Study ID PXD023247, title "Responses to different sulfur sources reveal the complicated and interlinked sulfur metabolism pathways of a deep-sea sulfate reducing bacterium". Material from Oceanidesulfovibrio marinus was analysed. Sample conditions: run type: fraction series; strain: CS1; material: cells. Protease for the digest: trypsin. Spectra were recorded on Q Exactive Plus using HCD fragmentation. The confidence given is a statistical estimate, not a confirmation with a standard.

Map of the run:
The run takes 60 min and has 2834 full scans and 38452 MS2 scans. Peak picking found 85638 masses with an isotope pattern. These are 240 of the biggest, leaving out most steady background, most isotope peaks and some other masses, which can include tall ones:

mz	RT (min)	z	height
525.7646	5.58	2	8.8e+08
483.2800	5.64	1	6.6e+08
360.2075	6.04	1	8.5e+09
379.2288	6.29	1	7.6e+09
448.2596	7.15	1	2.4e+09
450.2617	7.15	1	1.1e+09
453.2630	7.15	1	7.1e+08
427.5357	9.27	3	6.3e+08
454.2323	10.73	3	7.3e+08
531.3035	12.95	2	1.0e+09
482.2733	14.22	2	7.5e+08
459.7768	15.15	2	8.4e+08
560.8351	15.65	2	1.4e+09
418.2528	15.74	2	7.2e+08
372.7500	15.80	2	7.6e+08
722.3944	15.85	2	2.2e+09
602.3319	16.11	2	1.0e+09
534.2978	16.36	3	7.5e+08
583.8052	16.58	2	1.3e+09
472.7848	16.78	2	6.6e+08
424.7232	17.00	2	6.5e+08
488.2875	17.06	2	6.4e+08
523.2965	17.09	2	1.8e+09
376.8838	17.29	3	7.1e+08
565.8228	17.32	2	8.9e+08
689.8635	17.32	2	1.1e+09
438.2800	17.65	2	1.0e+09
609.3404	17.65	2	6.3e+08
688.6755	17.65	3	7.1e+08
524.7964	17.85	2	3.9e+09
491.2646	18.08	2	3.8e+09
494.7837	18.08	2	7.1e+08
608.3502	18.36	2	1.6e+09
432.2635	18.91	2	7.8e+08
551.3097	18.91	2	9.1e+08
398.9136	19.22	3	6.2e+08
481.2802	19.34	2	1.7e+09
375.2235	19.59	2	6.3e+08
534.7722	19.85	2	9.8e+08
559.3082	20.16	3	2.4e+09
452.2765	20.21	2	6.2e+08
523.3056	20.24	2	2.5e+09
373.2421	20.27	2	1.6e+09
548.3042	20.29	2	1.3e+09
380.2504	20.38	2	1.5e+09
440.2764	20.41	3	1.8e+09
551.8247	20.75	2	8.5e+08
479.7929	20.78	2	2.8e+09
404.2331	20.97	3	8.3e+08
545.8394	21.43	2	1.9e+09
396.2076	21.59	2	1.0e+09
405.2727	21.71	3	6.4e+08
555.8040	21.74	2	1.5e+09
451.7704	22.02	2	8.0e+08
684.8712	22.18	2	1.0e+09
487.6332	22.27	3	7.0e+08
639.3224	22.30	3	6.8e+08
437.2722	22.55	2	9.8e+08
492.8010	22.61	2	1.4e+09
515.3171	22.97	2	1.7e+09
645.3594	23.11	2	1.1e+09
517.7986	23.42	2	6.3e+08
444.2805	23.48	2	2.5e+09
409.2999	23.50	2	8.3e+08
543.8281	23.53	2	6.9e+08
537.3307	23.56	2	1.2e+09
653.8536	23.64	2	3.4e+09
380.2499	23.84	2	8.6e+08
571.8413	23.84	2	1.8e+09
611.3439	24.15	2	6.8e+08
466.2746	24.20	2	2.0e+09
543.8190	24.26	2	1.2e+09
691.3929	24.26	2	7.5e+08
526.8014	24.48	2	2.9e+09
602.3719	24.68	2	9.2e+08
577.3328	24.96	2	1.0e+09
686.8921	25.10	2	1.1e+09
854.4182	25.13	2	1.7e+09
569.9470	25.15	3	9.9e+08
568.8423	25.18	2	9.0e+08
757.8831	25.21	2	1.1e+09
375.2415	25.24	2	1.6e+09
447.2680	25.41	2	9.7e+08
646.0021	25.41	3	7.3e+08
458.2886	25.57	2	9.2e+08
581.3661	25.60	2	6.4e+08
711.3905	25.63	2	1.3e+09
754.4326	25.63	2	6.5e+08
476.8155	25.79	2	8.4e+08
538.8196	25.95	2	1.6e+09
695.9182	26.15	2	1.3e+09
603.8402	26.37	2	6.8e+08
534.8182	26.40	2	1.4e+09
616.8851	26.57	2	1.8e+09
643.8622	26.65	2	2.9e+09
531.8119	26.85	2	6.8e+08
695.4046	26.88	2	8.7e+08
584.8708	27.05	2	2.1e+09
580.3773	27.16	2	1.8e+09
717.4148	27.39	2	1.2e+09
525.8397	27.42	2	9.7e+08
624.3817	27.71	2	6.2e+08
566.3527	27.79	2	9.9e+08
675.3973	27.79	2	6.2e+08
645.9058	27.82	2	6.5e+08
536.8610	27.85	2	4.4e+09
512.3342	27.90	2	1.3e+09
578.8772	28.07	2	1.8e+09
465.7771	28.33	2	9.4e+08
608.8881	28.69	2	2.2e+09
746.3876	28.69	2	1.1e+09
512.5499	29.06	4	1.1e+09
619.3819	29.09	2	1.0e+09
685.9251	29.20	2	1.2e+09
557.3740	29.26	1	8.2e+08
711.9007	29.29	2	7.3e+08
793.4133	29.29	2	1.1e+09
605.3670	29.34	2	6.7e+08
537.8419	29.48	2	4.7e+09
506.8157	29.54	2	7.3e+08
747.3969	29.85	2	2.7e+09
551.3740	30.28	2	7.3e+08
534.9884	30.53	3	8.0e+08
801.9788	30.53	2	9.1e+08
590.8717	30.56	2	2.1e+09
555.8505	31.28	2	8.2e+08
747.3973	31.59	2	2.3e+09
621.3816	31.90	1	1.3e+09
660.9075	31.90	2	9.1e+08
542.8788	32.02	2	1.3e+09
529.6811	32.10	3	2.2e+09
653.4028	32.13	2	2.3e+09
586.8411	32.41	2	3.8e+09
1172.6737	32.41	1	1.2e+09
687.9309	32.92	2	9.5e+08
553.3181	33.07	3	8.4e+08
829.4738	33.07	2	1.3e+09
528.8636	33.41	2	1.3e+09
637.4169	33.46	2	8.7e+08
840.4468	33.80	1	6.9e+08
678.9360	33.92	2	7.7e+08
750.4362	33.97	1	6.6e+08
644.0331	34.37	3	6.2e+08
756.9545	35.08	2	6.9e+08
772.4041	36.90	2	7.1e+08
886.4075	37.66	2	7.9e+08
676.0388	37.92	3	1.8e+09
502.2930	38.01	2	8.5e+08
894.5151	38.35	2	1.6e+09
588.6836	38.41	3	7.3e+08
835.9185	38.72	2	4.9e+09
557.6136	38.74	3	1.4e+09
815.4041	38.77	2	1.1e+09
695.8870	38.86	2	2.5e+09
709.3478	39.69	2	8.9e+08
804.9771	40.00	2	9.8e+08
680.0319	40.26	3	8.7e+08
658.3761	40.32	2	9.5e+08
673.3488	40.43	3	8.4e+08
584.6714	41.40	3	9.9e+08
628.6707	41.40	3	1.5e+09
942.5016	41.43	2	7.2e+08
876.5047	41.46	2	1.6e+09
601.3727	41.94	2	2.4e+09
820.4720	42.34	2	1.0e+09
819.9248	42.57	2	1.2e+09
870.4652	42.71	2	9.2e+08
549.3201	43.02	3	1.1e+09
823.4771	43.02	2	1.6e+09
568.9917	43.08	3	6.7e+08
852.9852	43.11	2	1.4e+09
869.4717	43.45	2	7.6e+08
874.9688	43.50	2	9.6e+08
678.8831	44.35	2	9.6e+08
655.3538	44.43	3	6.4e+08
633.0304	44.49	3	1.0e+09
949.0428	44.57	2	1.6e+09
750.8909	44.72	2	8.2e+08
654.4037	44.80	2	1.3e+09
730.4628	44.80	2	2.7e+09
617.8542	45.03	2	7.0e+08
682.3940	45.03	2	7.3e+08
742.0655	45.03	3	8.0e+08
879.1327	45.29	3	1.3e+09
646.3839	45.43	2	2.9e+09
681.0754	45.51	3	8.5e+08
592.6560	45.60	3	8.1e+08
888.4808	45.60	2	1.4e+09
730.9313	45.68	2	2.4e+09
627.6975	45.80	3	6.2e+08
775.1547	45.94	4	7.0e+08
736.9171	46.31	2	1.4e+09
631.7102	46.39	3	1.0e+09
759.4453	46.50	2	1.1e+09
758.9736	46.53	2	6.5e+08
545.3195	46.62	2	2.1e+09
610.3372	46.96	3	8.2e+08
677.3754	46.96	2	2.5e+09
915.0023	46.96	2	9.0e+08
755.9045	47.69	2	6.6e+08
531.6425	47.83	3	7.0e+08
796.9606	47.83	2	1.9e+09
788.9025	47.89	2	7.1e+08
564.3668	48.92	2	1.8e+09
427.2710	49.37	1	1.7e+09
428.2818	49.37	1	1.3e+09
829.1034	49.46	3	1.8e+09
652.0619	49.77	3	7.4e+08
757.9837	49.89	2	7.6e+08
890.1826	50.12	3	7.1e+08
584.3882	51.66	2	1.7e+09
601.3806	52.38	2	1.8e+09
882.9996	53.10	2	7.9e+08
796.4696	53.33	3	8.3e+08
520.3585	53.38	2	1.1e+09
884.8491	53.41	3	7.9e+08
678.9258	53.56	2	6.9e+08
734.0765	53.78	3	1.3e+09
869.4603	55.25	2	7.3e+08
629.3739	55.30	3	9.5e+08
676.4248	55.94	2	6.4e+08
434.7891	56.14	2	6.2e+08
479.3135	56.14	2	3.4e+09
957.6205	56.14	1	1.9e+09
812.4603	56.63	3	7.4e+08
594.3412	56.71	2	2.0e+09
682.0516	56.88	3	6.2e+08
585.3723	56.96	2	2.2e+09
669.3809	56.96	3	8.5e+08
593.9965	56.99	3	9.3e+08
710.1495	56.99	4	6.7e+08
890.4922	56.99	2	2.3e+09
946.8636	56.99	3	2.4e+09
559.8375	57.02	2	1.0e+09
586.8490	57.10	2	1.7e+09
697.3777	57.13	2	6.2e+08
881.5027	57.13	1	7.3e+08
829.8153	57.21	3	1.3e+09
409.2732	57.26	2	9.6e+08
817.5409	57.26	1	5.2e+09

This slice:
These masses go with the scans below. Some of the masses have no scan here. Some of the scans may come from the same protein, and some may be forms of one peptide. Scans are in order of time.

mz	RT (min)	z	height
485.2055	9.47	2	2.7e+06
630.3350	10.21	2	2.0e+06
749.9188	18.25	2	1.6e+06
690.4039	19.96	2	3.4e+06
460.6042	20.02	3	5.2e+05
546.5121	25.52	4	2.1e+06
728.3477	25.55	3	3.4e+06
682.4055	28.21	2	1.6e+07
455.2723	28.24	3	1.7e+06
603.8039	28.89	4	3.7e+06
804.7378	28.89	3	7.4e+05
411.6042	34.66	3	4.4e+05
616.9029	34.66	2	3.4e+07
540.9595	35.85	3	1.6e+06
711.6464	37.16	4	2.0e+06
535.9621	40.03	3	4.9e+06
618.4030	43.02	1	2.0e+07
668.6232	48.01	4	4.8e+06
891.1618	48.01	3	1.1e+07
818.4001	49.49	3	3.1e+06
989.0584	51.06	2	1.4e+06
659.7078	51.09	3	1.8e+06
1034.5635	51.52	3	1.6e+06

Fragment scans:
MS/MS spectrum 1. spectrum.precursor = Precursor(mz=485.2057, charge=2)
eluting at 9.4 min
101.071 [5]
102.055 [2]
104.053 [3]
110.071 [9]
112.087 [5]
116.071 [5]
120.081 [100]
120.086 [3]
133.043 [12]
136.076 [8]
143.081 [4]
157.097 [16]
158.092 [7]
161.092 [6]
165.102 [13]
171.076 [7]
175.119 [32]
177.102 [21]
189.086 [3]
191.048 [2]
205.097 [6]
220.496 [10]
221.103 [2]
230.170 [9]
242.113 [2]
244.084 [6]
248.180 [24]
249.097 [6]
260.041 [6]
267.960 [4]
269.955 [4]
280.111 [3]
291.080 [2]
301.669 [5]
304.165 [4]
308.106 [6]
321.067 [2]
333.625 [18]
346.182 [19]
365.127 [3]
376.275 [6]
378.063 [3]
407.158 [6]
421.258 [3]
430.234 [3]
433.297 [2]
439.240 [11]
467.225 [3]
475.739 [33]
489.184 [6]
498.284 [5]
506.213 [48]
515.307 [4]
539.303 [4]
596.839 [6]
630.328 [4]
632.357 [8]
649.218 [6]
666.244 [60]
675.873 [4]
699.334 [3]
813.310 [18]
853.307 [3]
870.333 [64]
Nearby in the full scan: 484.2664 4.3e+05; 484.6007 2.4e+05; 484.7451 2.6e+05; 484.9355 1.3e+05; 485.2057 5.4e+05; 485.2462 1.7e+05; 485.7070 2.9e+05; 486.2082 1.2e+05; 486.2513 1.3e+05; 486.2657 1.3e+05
Matches:
1. VGFC[Carbamidomethyl]C[Carbamidomethyl]GNR (almost certain)
From: Aminotransferase (DQK91_00465, A0A6P1ZKY0)
Ion assignments: 112.087: imm(R-NH3), 120.081: imm(F), 133.043: imm(C(cam)), 157.097: b2, 158.092: y1-NH3, 175.119: y1, 177.102: internal-GF-CO, 205.097: internal-GF, 280.111: internal-FC[Carbamidomethyl]-CO, 304.165: b3, 308.106: internal-FC[Carbamidomethyl], 321.067: internal-C[Carbamidomethyl]C[Carbamidomethyl], 333.625: y5^2, 346.182: y3, 365.127: internal-GFC[Carbamidomethyl], 407.158: y6^2, 489.184: y4-NH3, 506.213: y4, 649.218: y5-NH3, 666.244: y5, 813.310: y6, 853.307: y7-NH3, 870.333: y7

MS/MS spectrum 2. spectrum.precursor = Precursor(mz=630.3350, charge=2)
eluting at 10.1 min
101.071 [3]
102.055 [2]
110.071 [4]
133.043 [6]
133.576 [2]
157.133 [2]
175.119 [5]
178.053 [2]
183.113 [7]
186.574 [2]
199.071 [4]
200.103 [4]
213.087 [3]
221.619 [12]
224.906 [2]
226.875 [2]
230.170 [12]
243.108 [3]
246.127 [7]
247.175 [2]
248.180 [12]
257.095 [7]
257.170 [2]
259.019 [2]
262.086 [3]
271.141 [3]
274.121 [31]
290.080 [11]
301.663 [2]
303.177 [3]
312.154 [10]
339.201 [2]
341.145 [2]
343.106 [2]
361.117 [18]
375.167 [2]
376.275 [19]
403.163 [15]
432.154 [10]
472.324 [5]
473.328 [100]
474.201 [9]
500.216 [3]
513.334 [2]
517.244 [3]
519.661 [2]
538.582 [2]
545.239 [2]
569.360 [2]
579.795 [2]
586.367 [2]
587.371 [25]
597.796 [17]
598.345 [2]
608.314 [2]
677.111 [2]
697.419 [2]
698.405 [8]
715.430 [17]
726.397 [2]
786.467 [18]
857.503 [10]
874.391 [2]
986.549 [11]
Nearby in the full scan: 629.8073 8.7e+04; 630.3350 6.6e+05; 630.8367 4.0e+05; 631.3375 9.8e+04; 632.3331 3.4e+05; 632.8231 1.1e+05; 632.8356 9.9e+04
Matches:
1. LC[Carbamidomethyl]EAAQNPK[TMT6plex] (almost certain)
From: Aminotransferase (DQK91_00465, A0A6P1ZKY0)
Ion assignments: 101.071: imm(Q), 102.055: imm(E), 133.043: imm(C(cam)), 200.103: internal-AQ, 230.170: cleaved tag, 243.108: internal-QN, 246.127: a2, 262.086: internal-C[Carbamidomethyl]E-CO, 271.141: internal-AAQ, 274.121: b2, 290.080: internal-C[Carbamidomethyl]E, 343.106: internal-C[Carbamidomethyl]EA-H2O, 361.117: internal-C[Carbamidomethyl]EA, 375.167: a3, 376.275: y1, 403.163: b3, 432.154: internal-C[Carbamidomethyl]EAA, 473.328: y2, 474.201: b4, 517.244: a5, 545.239: b5, 569.360: y3-H2O, 587.371: y3, 697.419: y4-H2O, 698.405: y4-NH3, 715.430: y4, 786.467: y5, 857.503: y6, 986.549: y7

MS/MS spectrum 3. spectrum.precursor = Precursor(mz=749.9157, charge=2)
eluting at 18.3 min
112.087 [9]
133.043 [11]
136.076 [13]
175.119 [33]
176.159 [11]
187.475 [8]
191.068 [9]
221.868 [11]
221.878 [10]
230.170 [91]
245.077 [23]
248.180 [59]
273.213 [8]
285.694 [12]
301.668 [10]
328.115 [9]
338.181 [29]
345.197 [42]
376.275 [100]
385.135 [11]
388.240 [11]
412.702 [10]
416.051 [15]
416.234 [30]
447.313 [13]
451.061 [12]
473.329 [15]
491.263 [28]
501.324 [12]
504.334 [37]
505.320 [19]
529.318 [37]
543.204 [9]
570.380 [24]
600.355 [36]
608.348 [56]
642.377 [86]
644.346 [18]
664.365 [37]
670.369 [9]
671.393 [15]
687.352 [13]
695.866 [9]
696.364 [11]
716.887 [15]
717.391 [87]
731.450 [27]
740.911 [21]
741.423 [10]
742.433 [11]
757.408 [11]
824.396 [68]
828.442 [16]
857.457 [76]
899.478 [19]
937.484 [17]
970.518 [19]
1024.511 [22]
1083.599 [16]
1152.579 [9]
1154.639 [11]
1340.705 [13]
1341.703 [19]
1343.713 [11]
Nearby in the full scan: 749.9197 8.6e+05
Matches:
1. [TMT6plex]-DALAAADHEK[TMT6plex] (almost certain)
From: precorrin-2 dehydrogenase (E8L03_04210, A0ABX6NC53)
Ion assignments: 230.170: cleaved tag, 345.197: b1, 376.275: y1, 388.240: a2, 416.234: b2, 501.324: a3, 505.320: y2, 529.318: b3, 600.355: b4, 642.377: y3, 671.393: b5, 740.911: precursor-H2O^2, 742.433: b6, 757.408: y4, 828.442: y5, 857.457: b7, 899.478: y6, 970.518: y7, 1083.599: y8, 1154.639: y9

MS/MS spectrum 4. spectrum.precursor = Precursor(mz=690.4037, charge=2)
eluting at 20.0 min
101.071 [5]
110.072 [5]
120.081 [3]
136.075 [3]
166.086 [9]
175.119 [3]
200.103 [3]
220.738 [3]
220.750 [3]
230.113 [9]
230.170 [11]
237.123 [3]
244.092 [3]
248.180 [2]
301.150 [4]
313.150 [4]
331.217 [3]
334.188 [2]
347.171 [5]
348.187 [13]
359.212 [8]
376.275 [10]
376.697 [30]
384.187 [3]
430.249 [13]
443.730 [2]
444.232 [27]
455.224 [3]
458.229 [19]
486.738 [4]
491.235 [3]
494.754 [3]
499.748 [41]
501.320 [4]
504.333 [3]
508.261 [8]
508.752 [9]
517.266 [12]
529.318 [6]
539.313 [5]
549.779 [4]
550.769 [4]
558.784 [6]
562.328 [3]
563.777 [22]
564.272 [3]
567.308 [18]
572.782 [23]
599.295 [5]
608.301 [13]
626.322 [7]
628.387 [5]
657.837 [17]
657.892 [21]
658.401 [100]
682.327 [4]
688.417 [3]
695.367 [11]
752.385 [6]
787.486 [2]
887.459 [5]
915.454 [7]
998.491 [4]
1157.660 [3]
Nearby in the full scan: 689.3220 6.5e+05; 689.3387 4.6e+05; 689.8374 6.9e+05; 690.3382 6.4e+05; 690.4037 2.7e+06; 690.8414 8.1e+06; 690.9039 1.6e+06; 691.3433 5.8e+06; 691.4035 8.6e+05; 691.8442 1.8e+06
Matches:
1. [TMT6plex]-EAVVTM[Oxidation]GAK[TMT6plex] (highly likely)
From: Aminotransferase (DQK91_00465, A0A6P1ZKY0)
Ion assignments: 230.170: cleaved tag, 331.217: a1, 359.212: b1, 376.275: y1, 430.249: b2, 501.320: a3, 504.333: y3, 529.318: b3, 628.387: b4, 658.401: precursor-CH4SO^2, 688.417: y5-CH4SO, 787.486: y6-CH4SO

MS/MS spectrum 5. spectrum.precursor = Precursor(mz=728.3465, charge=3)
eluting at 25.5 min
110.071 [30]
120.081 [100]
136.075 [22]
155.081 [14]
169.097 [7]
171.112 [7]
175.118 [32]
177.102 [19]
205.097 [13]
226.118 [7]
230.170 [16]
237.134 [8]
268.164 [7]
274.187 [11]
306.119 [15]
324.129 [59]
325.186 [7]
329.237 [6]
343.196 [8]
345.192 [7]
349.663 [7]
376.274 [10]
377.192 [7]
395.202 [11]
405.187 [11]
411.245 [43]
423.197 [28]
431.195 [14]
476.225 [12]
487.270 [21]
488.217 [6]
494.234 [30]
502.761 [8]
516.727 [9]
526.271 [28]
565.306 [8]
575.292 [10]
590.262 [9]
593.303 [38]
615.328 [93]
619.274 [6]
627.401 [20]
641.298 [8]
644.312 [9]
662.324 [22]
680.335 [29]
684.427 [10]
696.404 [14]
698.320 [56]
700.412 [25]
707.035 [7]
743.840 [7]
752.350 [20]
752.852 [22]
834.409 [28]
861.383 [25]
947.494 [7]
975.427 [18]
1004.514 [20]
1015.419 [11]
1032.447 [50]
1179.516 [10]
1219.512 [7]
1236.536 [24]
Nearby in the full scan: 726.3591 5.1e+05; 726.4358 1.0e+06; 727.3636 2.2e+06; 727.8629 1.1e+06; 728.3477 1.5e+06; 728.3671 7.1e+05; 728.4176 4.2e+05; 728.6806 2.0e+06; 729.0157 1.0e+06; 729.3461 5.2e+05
Matches:
1. EGHVAVSPGLGFGNYGDDHVR (almost certain)
From: Aminotransferase (DQK91_00465, A0A6P1ZKY0)
Ion assignments: 110.071: imm(H), 120.081: imm(F), 136.075: imm(Y), 155.081: internal-PG, 171.112: internal-VA, 175.118: y1, 177.102: internal-GF-CO, 205.097: internal-GF, 237.134: internal-HV, 268.164: internal-PGL, 274.187: y2, 306.119: b3-H2O, 324.129: b3, 325.186: internal-PGLG, 349.663: y6^2, 395.202: a4, 405.187: b4-H2O, 411.245: y3, 423.197: b4, 431.195: y7^2, 476.225: b5-H2O, 488.217: y8^2, 494.234: b5, 502.761: b11^2, 516.727: y9^2, 526.271: y4, 565.306: a6, 575.292: b6-H2O, 590.262: y10^2, 593.303: b6, 641.298: y5, 662.324: b7-H2O, 680.335: b7, 698.320: y6, 743.840: y14-NH3^2, 752.350: y14^2, 752.852: y14^2+i, 834.409: b9, 861.383: y7, 947.494: b10, 975.427: y8, 1004.514: b11, 1015.419: y9-NH3, 1032.447: y9, 1179.516: y10, 1219.512: y11-NH3, 1236.536: y11

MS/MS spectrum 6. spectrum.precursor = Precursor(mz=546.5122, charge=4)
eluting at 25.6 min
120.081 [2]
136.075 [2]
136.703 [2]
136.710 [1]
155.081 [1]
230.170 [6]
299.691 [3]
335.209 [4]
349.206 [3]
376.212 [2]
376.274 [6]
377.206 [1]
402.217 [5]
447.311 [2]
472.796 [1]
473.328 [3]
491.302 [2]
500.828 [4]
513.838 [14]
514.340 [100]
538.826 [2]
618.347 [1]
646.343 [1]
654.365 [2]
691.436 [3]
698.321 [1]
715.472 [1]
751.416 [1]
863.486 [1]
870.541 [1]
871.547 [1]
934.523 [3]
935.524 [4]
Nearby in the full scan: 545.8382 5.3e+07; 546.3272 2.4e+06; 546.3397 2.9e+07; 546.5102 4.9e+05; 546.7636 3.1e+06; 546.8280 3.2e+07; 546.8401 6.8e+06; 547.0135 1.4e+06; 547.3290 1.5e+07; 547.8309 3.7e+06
Matches:
1. EGHVAVSPGLGFGNYGDDHVR (about even)
From: Aminotransferase (DQK91_00465, A0A6P1ZKY0), if the peptide is right
Ion assignments: 120.081: imm(F), 136.075: imm(Y), 698.321: y6

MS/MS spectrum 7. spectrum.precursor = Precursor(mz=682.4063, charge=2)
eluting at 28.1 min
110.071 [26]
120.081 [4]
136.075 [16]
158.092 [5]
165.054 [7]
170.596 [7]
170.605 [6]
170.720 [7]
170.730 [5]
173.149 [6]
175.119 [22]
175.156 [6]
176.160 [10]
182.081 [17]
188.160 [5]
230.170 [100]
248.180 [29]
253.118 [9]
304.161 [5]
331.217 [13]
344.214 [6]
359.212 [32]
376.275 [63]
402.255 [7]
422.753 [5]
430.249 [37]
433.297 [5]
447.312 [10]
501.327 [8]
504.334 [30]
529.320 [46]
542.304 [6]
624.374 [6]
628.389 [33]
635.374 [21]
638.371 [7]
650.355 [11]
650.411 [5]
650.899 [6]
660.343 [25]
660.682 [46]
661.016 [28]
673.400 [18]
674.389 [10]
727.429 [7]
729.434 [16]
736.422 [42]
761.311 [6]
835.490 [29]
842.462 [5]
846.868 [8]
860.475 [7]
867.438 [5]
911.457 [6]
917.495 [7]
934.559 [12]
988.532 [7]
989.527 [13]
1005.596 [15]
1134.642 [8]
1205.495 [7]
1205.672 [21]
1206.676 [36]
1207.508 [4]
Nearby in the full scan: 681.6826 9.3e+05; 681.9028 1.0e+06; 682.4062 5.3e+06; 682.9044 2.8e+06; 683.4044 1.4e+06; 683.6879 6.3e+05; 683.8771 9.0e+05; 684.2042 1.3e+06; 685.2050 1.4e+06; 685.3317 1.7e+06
Relative to scan 4, the neutral mass is about 15.99 Da lighter. The peaks in common include scan 4's b1, b2, b3, b4, y1 and y3.
Matches:
1. [TMT6plex]-EAVVTMGAK[TMT6plex] (almost certain)
From: Aminotransferase (DQK91_00465, A0A6P1ZKY0)
Ion assignments: 230.170: cleaved tag, 331.217: a1, 359.212: b1, 376.275: y1, 402.255: a2, 430.249: b2, 447.312: y2, 501.327: a3, 504.334: y3, 529.320: b3, 628.389: b4, 635.374: y4, 673.400: precursor-H2O^2, 729.434: b5, 736.422: y5, 835.490: y6, 842.462: b6-H2O, 860.475: b6, 917.495: b7, 934.559: y7, 988.532: b8, 1005.596: y8

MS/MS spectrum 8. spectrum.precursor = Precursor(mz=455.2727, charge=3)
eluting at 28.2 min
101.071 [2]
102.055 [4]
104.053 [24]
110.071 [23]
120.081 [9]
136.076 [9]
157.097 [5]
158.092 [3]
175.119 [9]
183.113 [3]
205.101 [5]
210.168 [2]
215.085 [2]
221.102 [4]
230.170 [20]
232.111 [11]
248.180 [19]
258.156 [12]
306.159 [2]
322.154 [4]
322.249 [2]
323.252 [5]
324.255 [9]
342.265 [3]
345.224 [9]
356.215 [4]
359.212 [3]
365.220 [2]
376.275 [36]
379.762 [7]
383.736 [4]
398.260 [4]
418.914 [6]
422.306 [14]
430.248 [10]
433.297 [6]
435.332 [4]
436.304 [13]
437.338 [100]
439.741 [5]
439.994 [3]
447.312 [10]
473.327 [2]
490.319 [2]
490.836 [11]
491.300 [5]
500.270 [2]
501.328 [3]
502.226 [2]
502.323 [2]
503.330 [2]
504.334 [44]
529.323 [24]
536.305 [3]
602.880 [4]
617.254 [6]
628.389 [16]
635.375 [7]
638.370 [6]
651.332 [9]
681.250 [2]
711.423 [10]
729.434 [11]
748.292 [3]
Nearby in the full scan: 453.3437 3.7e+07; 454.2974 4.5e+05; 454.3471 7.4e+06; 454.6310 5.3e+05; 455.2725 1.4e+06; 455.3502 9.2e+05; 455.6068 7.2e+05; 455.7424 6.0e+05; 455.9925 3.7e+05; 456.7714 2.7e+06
Same neutral mass as scan 7, at another charge and at about the same time. Shared peaks include scan 7's b2, b3, b4, b5, y1, y2, y3 and y4.
Matches:
1. [TMT6plex]-EAVVTMGAK[TMT6plex] (almost certain)
From: Aminotransferase (DQK91_00465, A0A6P1ZKY0)
Ion assignments: 102.055: imm(E), 104.053: imm(M), 230.170: cleaved tag, 359.212: b1, 376.275: y1, 430.248: b2, 447.312: y2, 501.328: a3, 504.334: y3, 529.323: b3, 628.389: b4, 635.375: y4, 711.423: b5-H2O, 729.434: b5

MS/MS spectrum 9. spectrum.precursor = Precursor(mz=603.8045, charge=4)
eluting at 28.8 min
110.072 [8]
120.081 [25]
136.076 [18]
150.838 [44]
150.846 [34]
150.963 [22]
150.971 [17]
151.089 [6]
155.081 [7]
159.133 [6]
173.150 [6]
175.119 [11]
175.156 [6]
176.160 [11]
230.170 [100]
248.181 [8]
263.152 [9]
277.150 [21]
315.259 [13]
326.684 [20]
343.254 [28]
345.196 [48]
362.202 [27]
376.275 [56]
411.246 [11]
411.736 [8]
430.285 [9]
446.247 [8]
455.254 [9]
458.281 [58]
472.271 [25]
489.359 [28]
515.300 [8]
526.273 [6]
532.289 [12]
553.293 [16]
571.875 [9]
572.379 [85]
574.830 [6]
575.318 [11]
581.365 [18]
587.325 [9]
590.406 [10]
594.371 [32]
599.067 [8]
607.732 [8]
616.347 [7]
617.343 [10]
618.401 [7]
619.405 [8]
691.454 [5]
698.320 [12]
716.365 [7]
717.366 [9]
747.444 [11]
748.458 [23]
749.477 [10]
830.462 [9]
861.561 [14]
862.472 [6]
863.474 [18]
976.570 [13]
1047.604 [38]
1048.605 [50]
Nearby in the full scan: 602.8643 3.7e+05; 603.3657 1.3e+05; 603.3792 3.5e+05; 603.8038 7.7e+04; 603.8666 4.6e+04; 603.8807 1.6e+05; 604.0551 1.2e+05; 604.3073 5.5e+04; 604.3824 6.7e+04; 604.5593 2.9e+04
Against scan 5, this peptide measures about 229.17 Da heavier. Recurring here: that scan's y1, y3, y4 and y6. Moved by the same mass, divided by the ion's charge: scan 5's b3 to 553.293, b11^2 to 617.343.
Matches:
1. [TMT6plex]-EGHVAVSPGLGFGNYGDDHVR (almost certain)
From: Aminotransferase (DQK91_00465, A0A6P1ZKY0)
Ion assignments: 110.072: imm(H), 120.081: imm(F), 136.076: imm(Y), 175.119: y1, 230.170: cleaved tag, 277.150: b3^2, 326.684: b4^2, 362.202: b5^2, 411.246: y3, 411.736: b6^2, 446.247: b7-H2O^2, 455.254: b7^2, 526.273: y4, 532.289: b9^2, 553.293: b3, 617.343: b11^2, 698.320: y6
Probably co-isolated: [TMT6plex]-DIGTTLK[TMT6plex], charge 2, m/z 603.38; its peaks: 376.275: y1, 458.281: b2, 489.359: y2, 515.300: b3, 590.406: y3, 616.347: b4, 691.454: y4, 861.561: y6

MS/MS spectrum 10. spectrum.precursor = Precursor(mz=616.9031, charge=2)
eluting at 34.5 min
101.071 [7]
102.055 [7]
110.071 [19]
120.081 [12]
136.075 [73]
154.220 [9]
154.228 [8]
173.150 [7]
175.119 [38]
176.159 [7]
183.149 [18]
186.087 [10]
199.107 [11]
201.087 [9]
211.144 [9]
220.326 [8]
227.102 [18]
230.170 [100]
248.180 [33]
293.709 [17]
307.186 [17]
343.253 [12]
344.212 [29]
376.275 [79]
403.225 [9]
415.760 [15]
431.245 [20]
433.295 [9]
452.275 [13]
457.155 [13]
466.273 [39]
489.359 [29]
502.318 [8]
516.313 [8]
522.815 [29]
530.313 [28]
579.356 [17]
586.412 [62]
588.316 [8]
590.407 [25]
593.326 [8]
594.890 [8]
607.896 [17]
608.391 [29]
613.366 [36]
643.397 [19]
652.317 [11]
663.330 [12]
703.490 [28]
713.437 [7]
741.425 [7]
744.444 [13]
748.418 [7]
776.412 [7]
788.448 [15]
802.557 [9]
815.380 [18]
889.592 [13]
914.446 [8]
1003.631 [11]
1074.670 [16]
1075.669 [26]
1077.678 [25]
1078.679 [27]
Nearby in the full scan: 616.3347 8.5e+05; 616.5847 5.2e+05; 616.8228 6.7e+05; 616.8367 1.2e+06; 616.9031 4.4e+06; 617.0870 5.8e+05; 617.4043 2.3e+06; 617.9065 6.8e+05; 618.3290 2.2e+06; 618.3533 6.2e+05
Matches:
1. [TMT6plex]-NSVLTLK[TMT6plex] (almost certain)
From: CYTH domain-containing protein (E8L03_04775, A0ABX6NCF6)
Ion assignments: 230.170: cleaved tag, 344.212: b1, 376.275: y1, 431.245: b2, 489.359: y2, 502.318: a3, 530.313: b3, 590.407: y3, 607.896: precursor-H2O^2, 608.391: precursor-NH3^2, 643.397: b4, 703.490: y4, 744.444: b5, 802.557: y5, 889.592: y6

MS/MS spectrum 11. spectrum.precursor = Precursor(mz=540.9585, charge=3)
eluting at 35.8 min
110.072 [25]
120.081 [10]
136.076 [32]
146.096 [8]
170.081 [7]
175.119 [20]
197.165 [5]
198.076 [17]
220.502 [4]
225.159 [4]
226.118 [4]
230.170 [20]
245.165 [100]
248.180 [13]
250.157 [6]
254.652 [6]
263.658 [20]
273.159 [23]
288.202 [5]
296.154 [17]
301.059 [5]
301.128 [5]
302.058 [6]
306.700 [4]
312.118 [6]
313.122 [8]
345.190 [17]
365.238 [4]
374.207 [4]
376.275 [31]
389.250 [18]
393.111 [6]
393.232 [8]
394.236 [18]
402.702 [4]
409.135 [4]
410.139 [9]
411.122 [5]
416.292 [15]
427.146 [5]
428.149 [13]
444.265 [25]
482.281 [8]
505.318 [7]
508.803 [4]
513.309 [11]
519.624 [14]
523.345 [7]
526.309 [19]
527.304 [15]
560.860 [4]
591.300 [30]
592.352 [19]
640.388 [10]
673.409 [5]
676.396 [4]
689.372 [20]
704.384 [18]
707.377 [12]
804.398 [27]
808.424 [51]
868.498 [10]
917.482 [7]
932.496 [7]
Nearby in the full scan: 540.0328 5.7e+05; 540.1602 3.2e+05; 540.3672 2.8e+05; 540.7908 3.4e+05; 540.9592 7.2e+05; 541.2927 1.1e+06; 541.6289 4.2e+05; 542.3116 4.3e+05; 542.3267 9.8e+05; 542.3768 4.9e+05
Matches:
1. [TMT6plex]-DVM[Oxidation]LLDYHTLR (almost certain)
From: Uncharacterized protein (E8L03_12365, A0ABX6NGC2)
Ion assignments: 110.072: imm(H), 136.076: imm(Y), 175.119: y1, 230.170: cleaved tag, 254.652: y4-H2O^2, 263.658: y4^2, 288.202: y2, 374.207: internal-M[Oxidation]LL, 389.250: y3, 402.702: y6^2, 444.265: b2, 519.624: precursor-CH4SO^3, 526.309: y4, 527.304: b3-CH4SO, 591.300: b3, 640.388: b4-CH4SO, 689.372: y5, 704.384: b4, 804.398: y6, 868.498: b6-CH4SO, 917.482: y7, 932.496: b6

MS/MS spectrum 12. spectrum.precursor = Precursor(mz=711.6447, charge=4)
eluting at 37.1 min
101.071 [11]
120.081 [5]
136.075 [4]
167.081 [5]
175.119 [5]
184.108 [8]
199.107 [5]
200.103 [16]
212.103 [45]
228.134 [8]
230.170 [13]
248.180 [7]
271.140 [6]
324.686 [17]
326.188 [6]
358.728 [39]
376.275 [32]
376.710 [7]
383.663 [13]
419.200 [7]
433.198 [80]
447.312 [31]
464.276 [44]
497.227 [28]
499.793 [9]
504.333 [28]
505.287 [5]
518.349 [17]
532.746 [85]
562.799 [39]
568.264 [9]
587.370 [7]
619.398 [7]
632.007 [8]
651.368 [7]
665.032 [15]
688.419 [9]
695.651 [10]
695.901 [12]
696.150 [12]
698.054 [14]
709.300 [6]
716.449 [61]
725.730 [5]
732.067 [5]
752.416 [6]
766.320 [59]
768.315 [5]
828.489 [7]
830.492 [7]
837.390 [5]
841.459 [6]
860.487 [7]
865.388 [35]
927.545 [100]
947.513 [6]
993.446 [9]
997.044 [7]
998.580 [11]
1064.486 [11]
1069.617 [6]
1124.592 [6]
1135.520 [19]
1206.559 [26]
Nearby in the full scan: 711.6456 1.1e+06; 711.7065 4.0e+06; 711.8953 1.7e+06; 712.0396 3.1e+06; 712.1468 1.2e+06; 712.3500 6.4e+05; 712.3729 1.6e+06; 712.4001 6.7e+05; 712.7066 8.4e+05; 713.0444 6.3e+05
Compared with scan 7, this peptide measures about 1479.75 Da heavier. Recurring here: scan 7's y1, y2 and y3.
Matches:
1. [TMT6plex]-RFDVYVDPDK[TMT6plex]EAVVTM[Oxidation]GAK[TMT6plex] (almost certain)
From: Aminotransferase (DQK91_00465, A0A6P1ZKY0)
Ion assignments: 120.081: imm(F), 136.075: imm(Y), 230.170: cleaved tag, 324.686: b3^2, 326.188: y4^2, 376.275: y1, 376.710: y5^2, 447.312: y2, 504.333: y3, 505.287: b6^2, 562.799: b7^2, 587.370: y4-CH4SO, 632.007: b12^3, 651.368: y4, 665.032: b13^3, 688.419: y5-CH4SO, 698.054: b14^3, 752.416: y5, 828.489: y12-CH4SO^2, 860.487: y12^2, 947.513: b12^2, 997.044: b13^2, 1124.592: b7

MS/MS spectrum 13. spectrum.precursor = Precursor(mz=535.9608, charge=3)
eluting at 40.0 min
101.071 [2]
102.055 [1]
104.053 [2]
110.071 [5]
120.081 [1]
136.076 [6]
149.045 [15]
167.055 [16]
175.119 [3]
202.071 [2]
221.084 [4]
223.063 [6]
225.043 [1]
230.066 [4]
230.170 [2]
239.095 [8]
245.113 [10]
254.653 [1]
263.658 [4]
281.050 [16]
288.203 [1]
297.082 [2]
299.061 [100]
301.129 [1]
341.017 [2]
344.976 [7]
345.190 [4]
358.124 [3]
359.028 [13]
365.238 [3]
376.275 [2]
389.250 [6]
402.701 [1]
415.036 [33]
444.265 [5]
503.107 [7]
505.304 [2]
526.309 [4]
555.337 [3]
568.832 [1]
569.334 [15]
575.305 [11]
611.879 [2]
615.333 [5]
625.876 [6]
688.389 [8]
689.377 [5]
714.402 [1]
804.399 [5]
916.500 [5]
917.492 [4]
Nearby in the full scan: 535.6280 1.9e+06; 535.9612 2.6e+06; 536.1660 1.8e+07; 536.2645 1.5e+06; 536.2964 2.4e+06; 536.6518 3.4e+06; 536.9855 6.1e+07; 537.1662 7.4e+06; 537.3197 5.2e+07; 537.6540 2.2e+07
Matches:
1. [TMT6plex]-DVMLLDYHTLR selected as M+1 (almost certain)
From: Uncharacterized protein (E8L03_12365, A0ABX6NGC2)
Ion assignments: 104.053: imm(M), 110.071: imm(H), 136.076: imm(Y), 175.119: y1, 230.170: cleaved tag, 254.653: y4-H2O^2, 263.658: y4^2, 288.203: y2, 389.250: y3, 402.701: y6^2, 444.265: b2, 526.309: y4, 575.305: b3, 688.389: b4, 689.377: y5, 804.399: y6, 916.500: b6

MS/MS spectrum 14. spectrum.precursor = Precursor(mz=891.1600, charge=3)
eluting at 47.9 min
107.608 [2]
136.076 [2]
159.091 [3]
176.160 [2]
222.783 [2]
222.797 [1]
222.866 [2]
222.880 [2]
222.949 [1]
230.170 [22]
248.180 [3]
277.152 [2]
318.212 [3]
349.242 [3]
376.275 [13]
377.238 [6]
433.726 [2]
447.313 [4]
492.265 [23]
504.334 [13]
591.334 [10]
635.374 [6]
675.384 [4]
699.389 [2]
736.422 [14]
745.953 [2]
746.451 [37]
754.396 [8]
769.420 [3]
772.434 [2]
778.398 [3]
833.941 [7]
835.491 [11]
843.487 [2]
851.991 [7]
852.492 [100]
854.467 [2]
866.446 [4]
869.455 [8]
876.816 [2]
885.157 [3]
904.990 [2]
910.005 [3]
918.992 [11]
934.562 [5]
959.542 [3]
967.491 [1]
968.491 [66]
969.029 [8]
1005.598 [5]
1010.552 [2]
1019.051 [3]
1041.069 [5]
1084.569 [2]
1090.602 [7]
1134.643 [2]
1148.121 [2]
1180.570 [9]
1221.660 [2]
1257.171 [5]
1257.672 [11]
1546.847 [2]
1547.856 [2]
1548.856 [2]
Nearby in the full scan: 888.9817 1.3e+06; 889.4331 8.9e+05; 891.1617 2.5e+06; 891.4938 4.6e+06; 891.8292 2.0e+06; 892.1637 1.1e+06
Compared with scan 7, the neutral mass is about 1307.66 Da heavier. Shared peaks include that scan's y1, y2, y3, y4, y5, y6, y7 and y8.
Matches:
1. [TMT6plex]-FDVYVDPDK[TMT6plex]EAVVTMGAK[TMT6plex] (almost certain)
From: Aminotransferase (DQK91_00465, A0A6P1ZKY0)
Ion assignments: 136.076: imm(Y), 230.170: cleaved tag, 349.242: a1, 376.275: y1, 377.238: b1, 447.313: y2, 492.265: b2, 504.334: y3, 591.334: b3, 635.374: y4, 699.389: internal-PDK[TMT6plex]E, 736.422: y5, 746.451: y10^2, 754.396: b4, 769.420: b9^2, 833.941: b10^2, 835.491: y6, 843.487: y12-H2O^2, 852.492: y12^2, 869.455: b11^2, 885.157: precursor-H2O^3, 910.005: y13^2, 918.992: b12^2, 934.562: y7, 959.542: y14^2, 968.491: b6, 1005.598: y8, 1019.051: b14^2, 1041.069: y15^2, 1084.569: b15^2, 1090.602: y16^2, 1134.643: y9, 1148.121: y17^2, 1180.570: b8

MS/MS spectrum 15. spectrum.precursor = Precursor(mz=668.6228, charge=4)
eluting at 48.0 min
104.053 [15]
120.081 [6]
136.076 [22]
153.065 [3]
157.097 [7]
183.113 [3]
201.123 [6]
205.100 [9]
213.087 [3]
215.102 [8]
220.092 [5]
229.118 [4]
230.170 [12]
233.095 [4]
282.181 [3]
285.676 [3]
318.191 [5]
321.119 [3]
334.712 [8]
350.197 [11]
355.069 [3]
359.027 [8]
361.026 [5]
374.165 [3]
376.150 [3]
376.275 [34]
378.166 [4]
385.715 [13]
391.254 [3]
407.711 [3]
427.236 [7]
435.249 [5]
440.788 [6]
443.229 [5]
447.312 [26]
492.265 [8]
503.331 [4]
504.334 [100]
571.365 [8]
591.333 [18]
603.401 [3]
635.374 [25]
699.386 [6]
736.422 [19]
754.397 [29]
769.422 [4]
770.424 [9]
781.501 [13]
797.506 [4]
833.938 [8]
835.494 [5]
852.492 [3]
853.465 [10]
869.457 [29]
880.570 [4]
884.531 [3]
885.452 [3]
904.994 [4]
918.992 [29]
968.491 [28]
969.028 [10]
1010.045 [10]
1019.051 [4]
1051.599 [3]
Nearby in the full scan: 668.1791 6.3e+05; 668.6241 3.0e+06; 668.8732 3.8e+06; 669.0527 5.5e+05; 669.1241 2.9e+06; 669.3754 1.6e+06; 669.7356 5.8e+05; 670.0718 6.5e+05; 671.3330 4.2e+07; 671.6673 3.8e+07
The same neutral mass as scan 14, at another charge and at about the same time. Recurring here: that scan's b14^2, y1, y2, y3, y4, y5, y6 and y12^2.
Matches:
1. [TMT6plex]-FDVYVDPDK[TMT6plex]EAVVTMGAK[TMT6plex] (almost certain)
From: Aminotransferase (DQK91_00465, A0A6P1ZKY0)
Ion assignments: 104.053: imm(M), 120.081: imm(F), 136.076: imm(Y), 183.113: internal-VT-H2O, 201.123: internal-VT, 205.100: internal-TM-CO, 213.087: internal-DP, 215.102: internal-DV, 230.170: cleaved tag, 233.095: internal-TM, 318.191: y4^2, 376.275: y1, 378.166: internal-DVY, 447.312: y2, 492.265: b2, 504.334: y3, 591.333: b3, 635.374: y4, 699.386: internal-PDK[TMT6plex]E, 736.422: y5, 754.397: b4, 769.422: b9^2, 770.424: internal-PDK[TMT6plex]EA, 833.938: b10^2, 835.494: y6, 852.492: y12^2, 853.465: b5, 869.457: b11^2, 918.992: b12^2, 968.491: b6, 1010.045: b14-H2O^2, 1019.051: b14^2

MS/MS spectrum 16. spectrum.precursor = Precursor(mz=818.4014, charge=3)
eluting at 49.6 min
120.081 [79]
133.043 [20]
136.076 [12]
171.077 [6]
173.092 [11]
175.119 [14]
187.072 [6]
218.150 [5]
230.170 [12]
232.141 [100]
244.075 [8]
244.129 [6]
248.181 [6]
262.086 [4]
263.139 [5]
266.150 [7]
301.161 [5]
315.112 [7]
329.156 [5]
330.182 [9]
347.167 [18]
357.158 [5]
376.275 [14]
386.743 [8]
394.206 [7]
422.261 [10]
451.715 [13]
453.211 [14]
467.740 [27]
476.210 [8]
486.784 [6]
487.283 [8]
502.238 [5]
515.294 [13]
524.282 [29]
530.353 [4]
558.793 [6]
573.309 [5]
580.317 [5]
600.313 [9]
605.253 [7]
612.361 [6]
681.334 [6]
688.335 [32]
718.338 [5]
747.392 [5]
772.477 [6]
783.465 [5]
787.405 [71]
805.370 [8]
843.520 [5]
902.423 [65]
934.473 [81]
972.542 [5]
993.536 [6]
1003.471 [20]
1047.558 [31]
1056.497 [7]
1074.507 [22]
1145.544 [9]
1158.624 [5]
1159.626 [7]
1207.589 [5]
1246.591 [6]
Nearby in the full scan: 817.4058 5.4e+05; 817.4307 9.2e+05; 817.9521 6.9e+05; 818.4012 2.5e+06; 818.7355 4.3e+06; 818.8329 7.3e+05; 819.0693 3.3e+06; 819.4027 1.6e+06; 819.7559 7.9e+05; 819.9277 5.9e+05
Matches:
1. [TMT6plex]-DLDDVFLC[Carbamidomethyl]TAATPSLEEN[Deamidated]GR (highly likely)
From: precorrin-2 dehydrogenase (E8L03_04210, A0ABX6NC53)
Ion assignments: 120.081: imm(F), 133.043: imm(C(cam)), 173.092: internal-TA, 175.119: y1, 230.170: cleaved tag, 232.141: y2, 244.075: internal-C[Carbamidomethyl]T-H2O, 244.129: internal-TAA, 262.086: internal-C[Carbamidomethyl]T, 329.156: y3-H2O, 347.167: y3, 451.715: y8^2, 476.210: y4, 502.238: y9^2, 573.309: b3, 605.253: y5, 688.335: b4, 718.338: y6, 787.405: b5, 805.370: y7, 902.423: y8, 934.473: b6, 1003.471: y9, 1047.558: b7, 1056.497: y10-H2O, 1074.507: y10, 1145.544: y11, 1207.589: b8, 1246.591: y12

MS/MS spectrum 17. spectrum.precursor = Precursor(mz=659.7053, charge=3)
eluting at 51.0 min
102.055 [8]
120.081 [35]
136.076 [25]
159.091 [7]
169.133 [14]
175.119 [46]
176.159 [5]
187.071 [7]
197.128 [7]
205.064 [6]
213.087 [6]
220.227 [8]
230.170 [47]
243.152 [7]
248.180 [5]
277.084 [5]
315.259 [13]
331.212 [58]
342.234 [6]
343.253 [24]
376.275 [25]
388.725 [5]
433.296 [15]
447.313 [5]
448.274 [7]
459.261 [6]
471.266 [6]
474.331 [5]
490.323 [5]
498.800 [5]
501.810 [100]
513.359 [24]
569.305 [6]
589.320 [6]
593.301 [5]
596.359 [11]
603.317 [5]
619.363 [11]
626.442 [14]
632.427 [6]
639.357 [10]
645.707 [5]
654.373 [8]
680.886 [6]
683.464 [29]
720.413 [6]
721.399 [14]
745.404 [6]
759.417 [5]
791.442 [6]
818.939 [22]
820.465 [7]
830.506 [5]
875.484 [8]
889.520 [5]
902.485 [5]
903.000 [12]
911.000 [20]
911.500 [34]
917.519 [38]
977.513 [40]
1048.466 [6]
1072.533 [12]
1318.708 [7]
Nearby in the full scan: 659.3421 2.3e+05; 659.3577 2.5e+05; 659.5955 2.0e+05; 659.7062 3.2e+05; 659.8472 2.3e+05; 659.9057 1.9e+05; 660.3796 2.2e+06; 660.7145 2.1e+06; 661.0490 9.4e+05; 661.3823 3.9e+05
Matches:
1. [TMT6plex]-VLALGM[Oxidation]ETPVNTAIFR (almost certain)
From: precorrin-2 dehydrogenase (E8L03_04210, A0ABX6NC53)
Ion assignments: 102.055: imm(E), 120.081: imm(F), 175.119: y1, 230.170: cleaved tag, 459.261: y8^2, 513.359: b3, 626.442: b4, 683.464: b5, 721.399: y6, 820.465: y7, 830.506: b6, 917.519: y8

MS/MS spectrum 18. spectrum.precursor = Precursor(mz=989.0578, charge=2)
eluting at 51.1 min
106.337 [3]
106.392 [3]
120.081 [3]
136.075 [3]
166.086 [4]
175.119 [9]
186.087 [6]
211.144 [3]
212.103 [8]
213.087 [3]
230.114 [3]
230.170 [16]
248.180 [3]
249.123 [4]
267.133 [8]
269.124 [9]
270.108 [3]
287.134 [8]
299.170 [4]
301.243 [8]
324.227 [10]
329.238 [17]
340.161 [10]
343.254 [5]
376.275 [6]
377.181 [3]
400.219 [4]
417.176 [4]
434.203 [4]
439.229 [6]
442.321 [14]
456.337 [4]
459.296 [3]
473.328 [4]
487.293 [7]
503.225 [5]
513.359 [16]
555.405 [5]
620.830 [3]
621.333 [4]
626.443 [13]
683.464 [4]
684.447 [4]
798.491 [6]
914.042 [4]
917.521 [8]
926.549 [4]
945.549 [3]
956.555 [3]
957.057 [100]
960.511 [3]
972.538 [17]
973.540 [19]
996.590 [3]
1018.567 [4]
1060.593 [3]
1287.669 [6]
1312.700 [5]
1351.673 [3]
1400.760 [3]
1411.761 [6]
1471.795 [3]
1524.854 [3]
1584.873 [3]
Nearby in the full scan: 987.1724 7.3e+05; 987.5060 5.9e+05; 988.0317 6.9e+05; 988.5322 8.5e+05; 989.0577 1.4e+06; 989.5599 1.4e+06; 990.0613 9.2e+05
The same neutral mass as scan 17, in a different charge state and at about the same time. The peaks in common include that scan's b3, b4, b5, y1 and y8.
Matches:
1. [TMT6plex]-VLALGM[Oxidation]ETPVNTAIFR (almost certain)
From: precorrin-2 dehydrogenase (E8L03_04210, A0ABX6NC53)
Ion assignments: 120.081: imm(F), 175.119: y1, 230.170: cleaved tag, 269.124: internal-NTA-H2O, 287.134: internal-NTA, 301.243: a1, 329.238: b1, 400.219: internal-NTAI, 442.321: b2, 513.359: b3, 626.443: b4, 683.464: b5, 917.521: y8, 957.057: precursor-CH4SO^2, 996.590: b8-CH4SO, 1018.567: y9, 1060.593: b8, 1287.669: y12-CH4SO, 1351.673: y12, 1400.760: y13-CH4SO, 1471.795: b12, 1584.873: y15-CH4SO

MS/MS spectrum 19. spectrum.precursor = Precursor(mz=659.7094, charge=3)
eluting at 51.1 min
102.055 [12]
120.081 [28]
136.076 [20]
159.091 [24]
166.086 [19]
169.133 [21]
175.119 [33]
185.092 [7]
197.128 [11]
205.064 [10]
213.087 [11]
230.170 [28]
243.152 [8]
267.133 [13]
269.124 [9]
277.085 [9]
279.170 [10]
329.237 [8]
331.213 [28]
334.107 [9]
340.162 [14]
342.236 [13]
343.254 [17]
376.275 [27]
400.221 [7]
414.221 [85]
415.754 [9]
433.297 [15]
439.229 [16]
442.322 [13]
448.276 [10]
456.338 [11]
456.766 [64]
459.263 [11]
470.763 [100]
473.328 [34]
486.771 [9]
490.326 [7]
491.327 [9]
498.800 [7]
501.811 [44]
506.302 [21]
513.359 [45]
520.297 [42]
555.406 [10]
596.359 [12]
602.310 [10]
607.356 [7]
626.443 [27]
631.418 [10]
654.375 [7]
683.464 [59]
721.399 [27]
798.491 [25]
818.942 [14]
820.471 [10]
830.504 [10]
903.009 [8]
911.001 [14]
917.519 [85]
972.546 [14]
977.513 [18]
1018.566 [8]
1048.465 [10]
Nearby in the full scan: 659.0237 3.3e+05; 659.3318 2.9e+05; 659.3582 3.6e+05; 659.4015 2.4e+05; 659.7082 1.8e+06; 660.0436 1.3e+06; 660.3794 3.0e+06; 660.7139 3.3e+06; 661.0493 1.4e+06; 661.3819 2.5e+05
The same neutral mass as scan 18, at another charge and at about the same time. Shared peaks include scan 18's b1, b2, b3, b4, b5, y1, y8 and y9.
Matches:
1. [TMT6plex]-VLALGM[Oxidation]ETPVNTAIFR (almost certain)
From: precorrin-2 dehydrogenase (E8L03_04210, A0ABX6NC53)
Ion assignments: 102.055: imm(E), 120.081: imm(F), 175.119: y1, 230.170: cleaved tag, 329.237: b1, 334.107: internal-GM[Oxidation]E, 400.221: internal-NTAI, 442.322: b2, 459.263: y8^2, 513.359: b3, 607.356: y5, 626.443: b4, 683.464: b5, 721.399: y6, 820.471: y7, 830.504: b6, 917.519: y8, 1018.566: y9

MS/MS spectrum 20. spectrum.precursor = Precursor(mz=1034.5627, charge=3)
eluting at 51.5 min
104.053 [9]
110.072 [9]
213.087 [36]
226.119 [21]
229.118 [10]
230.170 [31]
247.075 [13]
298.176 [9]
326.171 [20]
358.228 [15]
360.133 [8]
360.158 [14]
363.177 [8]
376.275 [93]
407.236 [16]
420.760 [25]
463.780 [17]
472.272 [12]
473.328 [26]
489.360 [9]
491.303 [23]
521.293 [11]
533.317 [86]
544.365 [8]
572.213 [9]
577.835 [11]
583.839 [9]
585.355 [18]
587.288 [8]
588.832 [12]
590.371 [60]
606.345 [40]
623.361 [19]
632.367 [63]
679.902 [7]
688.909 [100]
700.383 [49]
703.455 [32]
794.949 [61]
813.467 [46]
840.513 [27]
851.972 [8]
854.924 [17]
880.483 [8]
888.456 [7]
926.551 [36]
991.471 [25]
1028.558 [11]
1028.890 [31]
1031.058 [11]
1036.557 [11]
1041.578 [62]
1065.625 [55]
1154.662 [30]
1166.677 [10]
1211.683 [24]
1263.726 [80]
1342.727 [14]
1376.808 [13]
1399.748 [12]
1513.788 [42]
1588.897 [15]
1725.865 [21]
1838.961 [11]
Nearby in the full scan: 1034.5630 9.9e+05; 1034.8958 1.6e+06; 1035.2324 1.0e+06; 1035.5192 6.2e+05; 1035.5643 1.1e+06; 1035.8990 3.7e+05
Matches:
1. [TMT6plex]-QNIDIIDLGMGNPDLPTPQHIVDK[TMT6plex] (almost certain)
From: Aminotransferase (DQK91_00465, A0A6P1ZKY0)
Ion assignments: 104.053: imm(M), 110.072: imm(H), 213.087: internal-PD, 226.119: internal-PQ, 229.118: internal-ID, 230.170: cleaved tag, 326.171: internal-PDL, 358.228: b1, 360.133: internal-GMGN, 363.177: internal-PQH, 376.275: y1, 420.760: y5^2, 472.272: b2, 491.303: y2, 533.317: y7^2, 583.839: y8^2, 585.355: b3, 590.371: y3, 623.361: y9-H2O^2, 632.367: y9^2, 679.902: y10-H2O^2, 688.909: y10^2, 700.383: b4, 703.455: y4, 794.949: y12^2, 813.467: b5, 840.513: y5, 851.972: y13^2, 880.483: y14^2, 926.551: b6, 1028.558: precursor-H2O^3, 1028.890: precursor-NH3^3, 1031.058: y17^2, 1041.578: b7, 1065.625: y7, 1154.662: b8, 1166.677: y8, 1211.683: b9, 1263.726: y9, 1342.727: b10, 1376.808: y10, 1399.748: b11, 1513.788: b12, 1588.897: y12, 1725.865: b14, 1838.961: b15

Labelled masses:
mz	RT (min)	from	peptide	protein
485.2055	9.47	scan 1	VGFC[Carbamidomethyl]C[Carbamidomethyl]GNR	Aminotransferase (A0A6P1ZKY0)
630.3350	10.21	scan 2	LC[Carbamidomethyl]EAAQNPK[TMT6plex]	Aminotransferase (A0A6P1ZKY0)
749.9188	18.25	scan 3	[TMT6plex]-DALAAADHEK[TMT6plex]	precorrin-2 dehydrogenase (A0ABX6NC53)
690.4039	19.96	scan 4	[TMT6plex]-EAVVTM[Oxidation]GAK[TMT6plex]	Aminotransferase (A0A6P1ZKY0)
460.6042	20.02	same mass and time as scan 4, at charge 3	[TMT6plex]-EAVVTM[Oxidation]GAK[TMT6plex]	Aminotransferase (A0A6P1ZKY0)
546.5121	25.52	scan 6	EGHVAVSPGLGFGNYGDDHVR (uncertain)	Aminotransferase (A0A6P1ZKY0), if the peptide is right
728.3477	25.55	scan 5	EGHVAVSPGLGFGNYGDDHVR	Aminotransferase (A0A6P1ZKY0)
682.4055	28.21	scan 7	[TMT6plex]-EAVVTMGAK[TMT6plex]	Aminotransferase (A0A6P1ZKY0)
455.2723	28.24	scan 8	[TMT6plex]-EAVVTMGAK[TMT6plex]	Aminotransferase (A0A6P1ZKY0)
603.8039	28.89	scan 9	[TMT6plex]-EGHVAVSPGLGFGNYGDDHVR	Aminotransferase (A0A6P1ZKY0)
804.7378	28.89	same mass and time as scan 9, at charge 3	[TMT6plex]-EGHVAVSPGLGFGNYGDDHVR	Aminotransferase (A0A6P1ZKY0)
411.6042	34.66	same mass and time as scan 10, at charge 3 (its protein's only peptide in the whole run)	[TMT6plex]-NSVLTLK[TMT6plex]	CYTH domain-containing protein (A0ABX6NCF6) (rests on one peptide)
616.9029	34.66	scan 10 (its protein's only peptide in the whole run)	[TMT6plex]-NSVLTLK[TMT6plex]	CYTH domain-containing protein (A0ABX6NCF6) (rests on one peptide)
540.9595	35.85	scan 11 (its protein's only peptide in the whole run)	[TMT6plex]-DVM[Oxidation]LLDYHTLR	Uncharacterized protein (A0ABX6NGC2) (rests on one peptide)
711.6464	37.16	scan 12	[TMT6plex]-RFDVYVDPDK[TMT6plex]EAVVTM[Oxidation]GAK[TMT6plex]	Aminotransferase (A0A6P1ZKY0)
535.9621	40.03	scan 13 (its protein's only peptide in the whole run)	[TMT6plex]-DVMLLDYHTLR selected as M+1	Uncharacterized protein (A0ABX6NGC2) (rests on one peptide)
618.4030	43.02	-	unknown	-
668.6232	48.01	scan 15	[TMT6plex]-FDVYVDPDK[TMT6plex]EAVVTMGAK[TMT6plex]	Aminotransferase (A0A6P1ZKY0)
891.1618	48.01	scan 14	[TMT6plex]-FDVYVDPDK[TMT6plex]EAVVTMGAK[TMT6plex]	Aminotransferase (A0A6P1ZKY0)
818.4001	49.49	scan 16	[TMT6plex]-DLDDVFLC[Carbamidomethyl]TAATPSLEEN[Deamidated]GR	precorrin-2 dehydrogenase (A0ABX6NC53)
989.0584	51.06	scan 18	[TMT6plex]-VLALGM[Oxidation]ETPVNTAIFR	precorrin-2 dehydrogenase (A0ABX6NC53)
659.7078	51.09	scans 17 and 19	[TMT6plex]-VLALGM[Oxidation]ETPVNTAIFR	precorrin-2 dehydrogenase (A0ABX6NC53)
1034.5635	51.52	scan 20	[TMT6plex]-QNIDIIDLGMGNPDLPTPQHIVDK[TMT6plex]	Aminotransferase (A0A6P1ZKY0)

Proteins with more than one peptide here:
- Scans 1, 2, 4, 5, 7, 8, 9, 12, 14, 15 and 20: 7 peptides of Aminotransferase (DQK91_00465, A0A6P1ZKY0). These scans cover residues 30-62, 86-104, 249-256 and 349-369 of its 398 residues. Scan 6 may belong here too.
- Scans 3, 16, 17, 18 and 19: 3 peptides of precorrin-2 dehydrogenase (E8L03_04210, A0ABX6NC53). These scans cover residues 74-93, 169-184 and 193-202 of its 227 residues.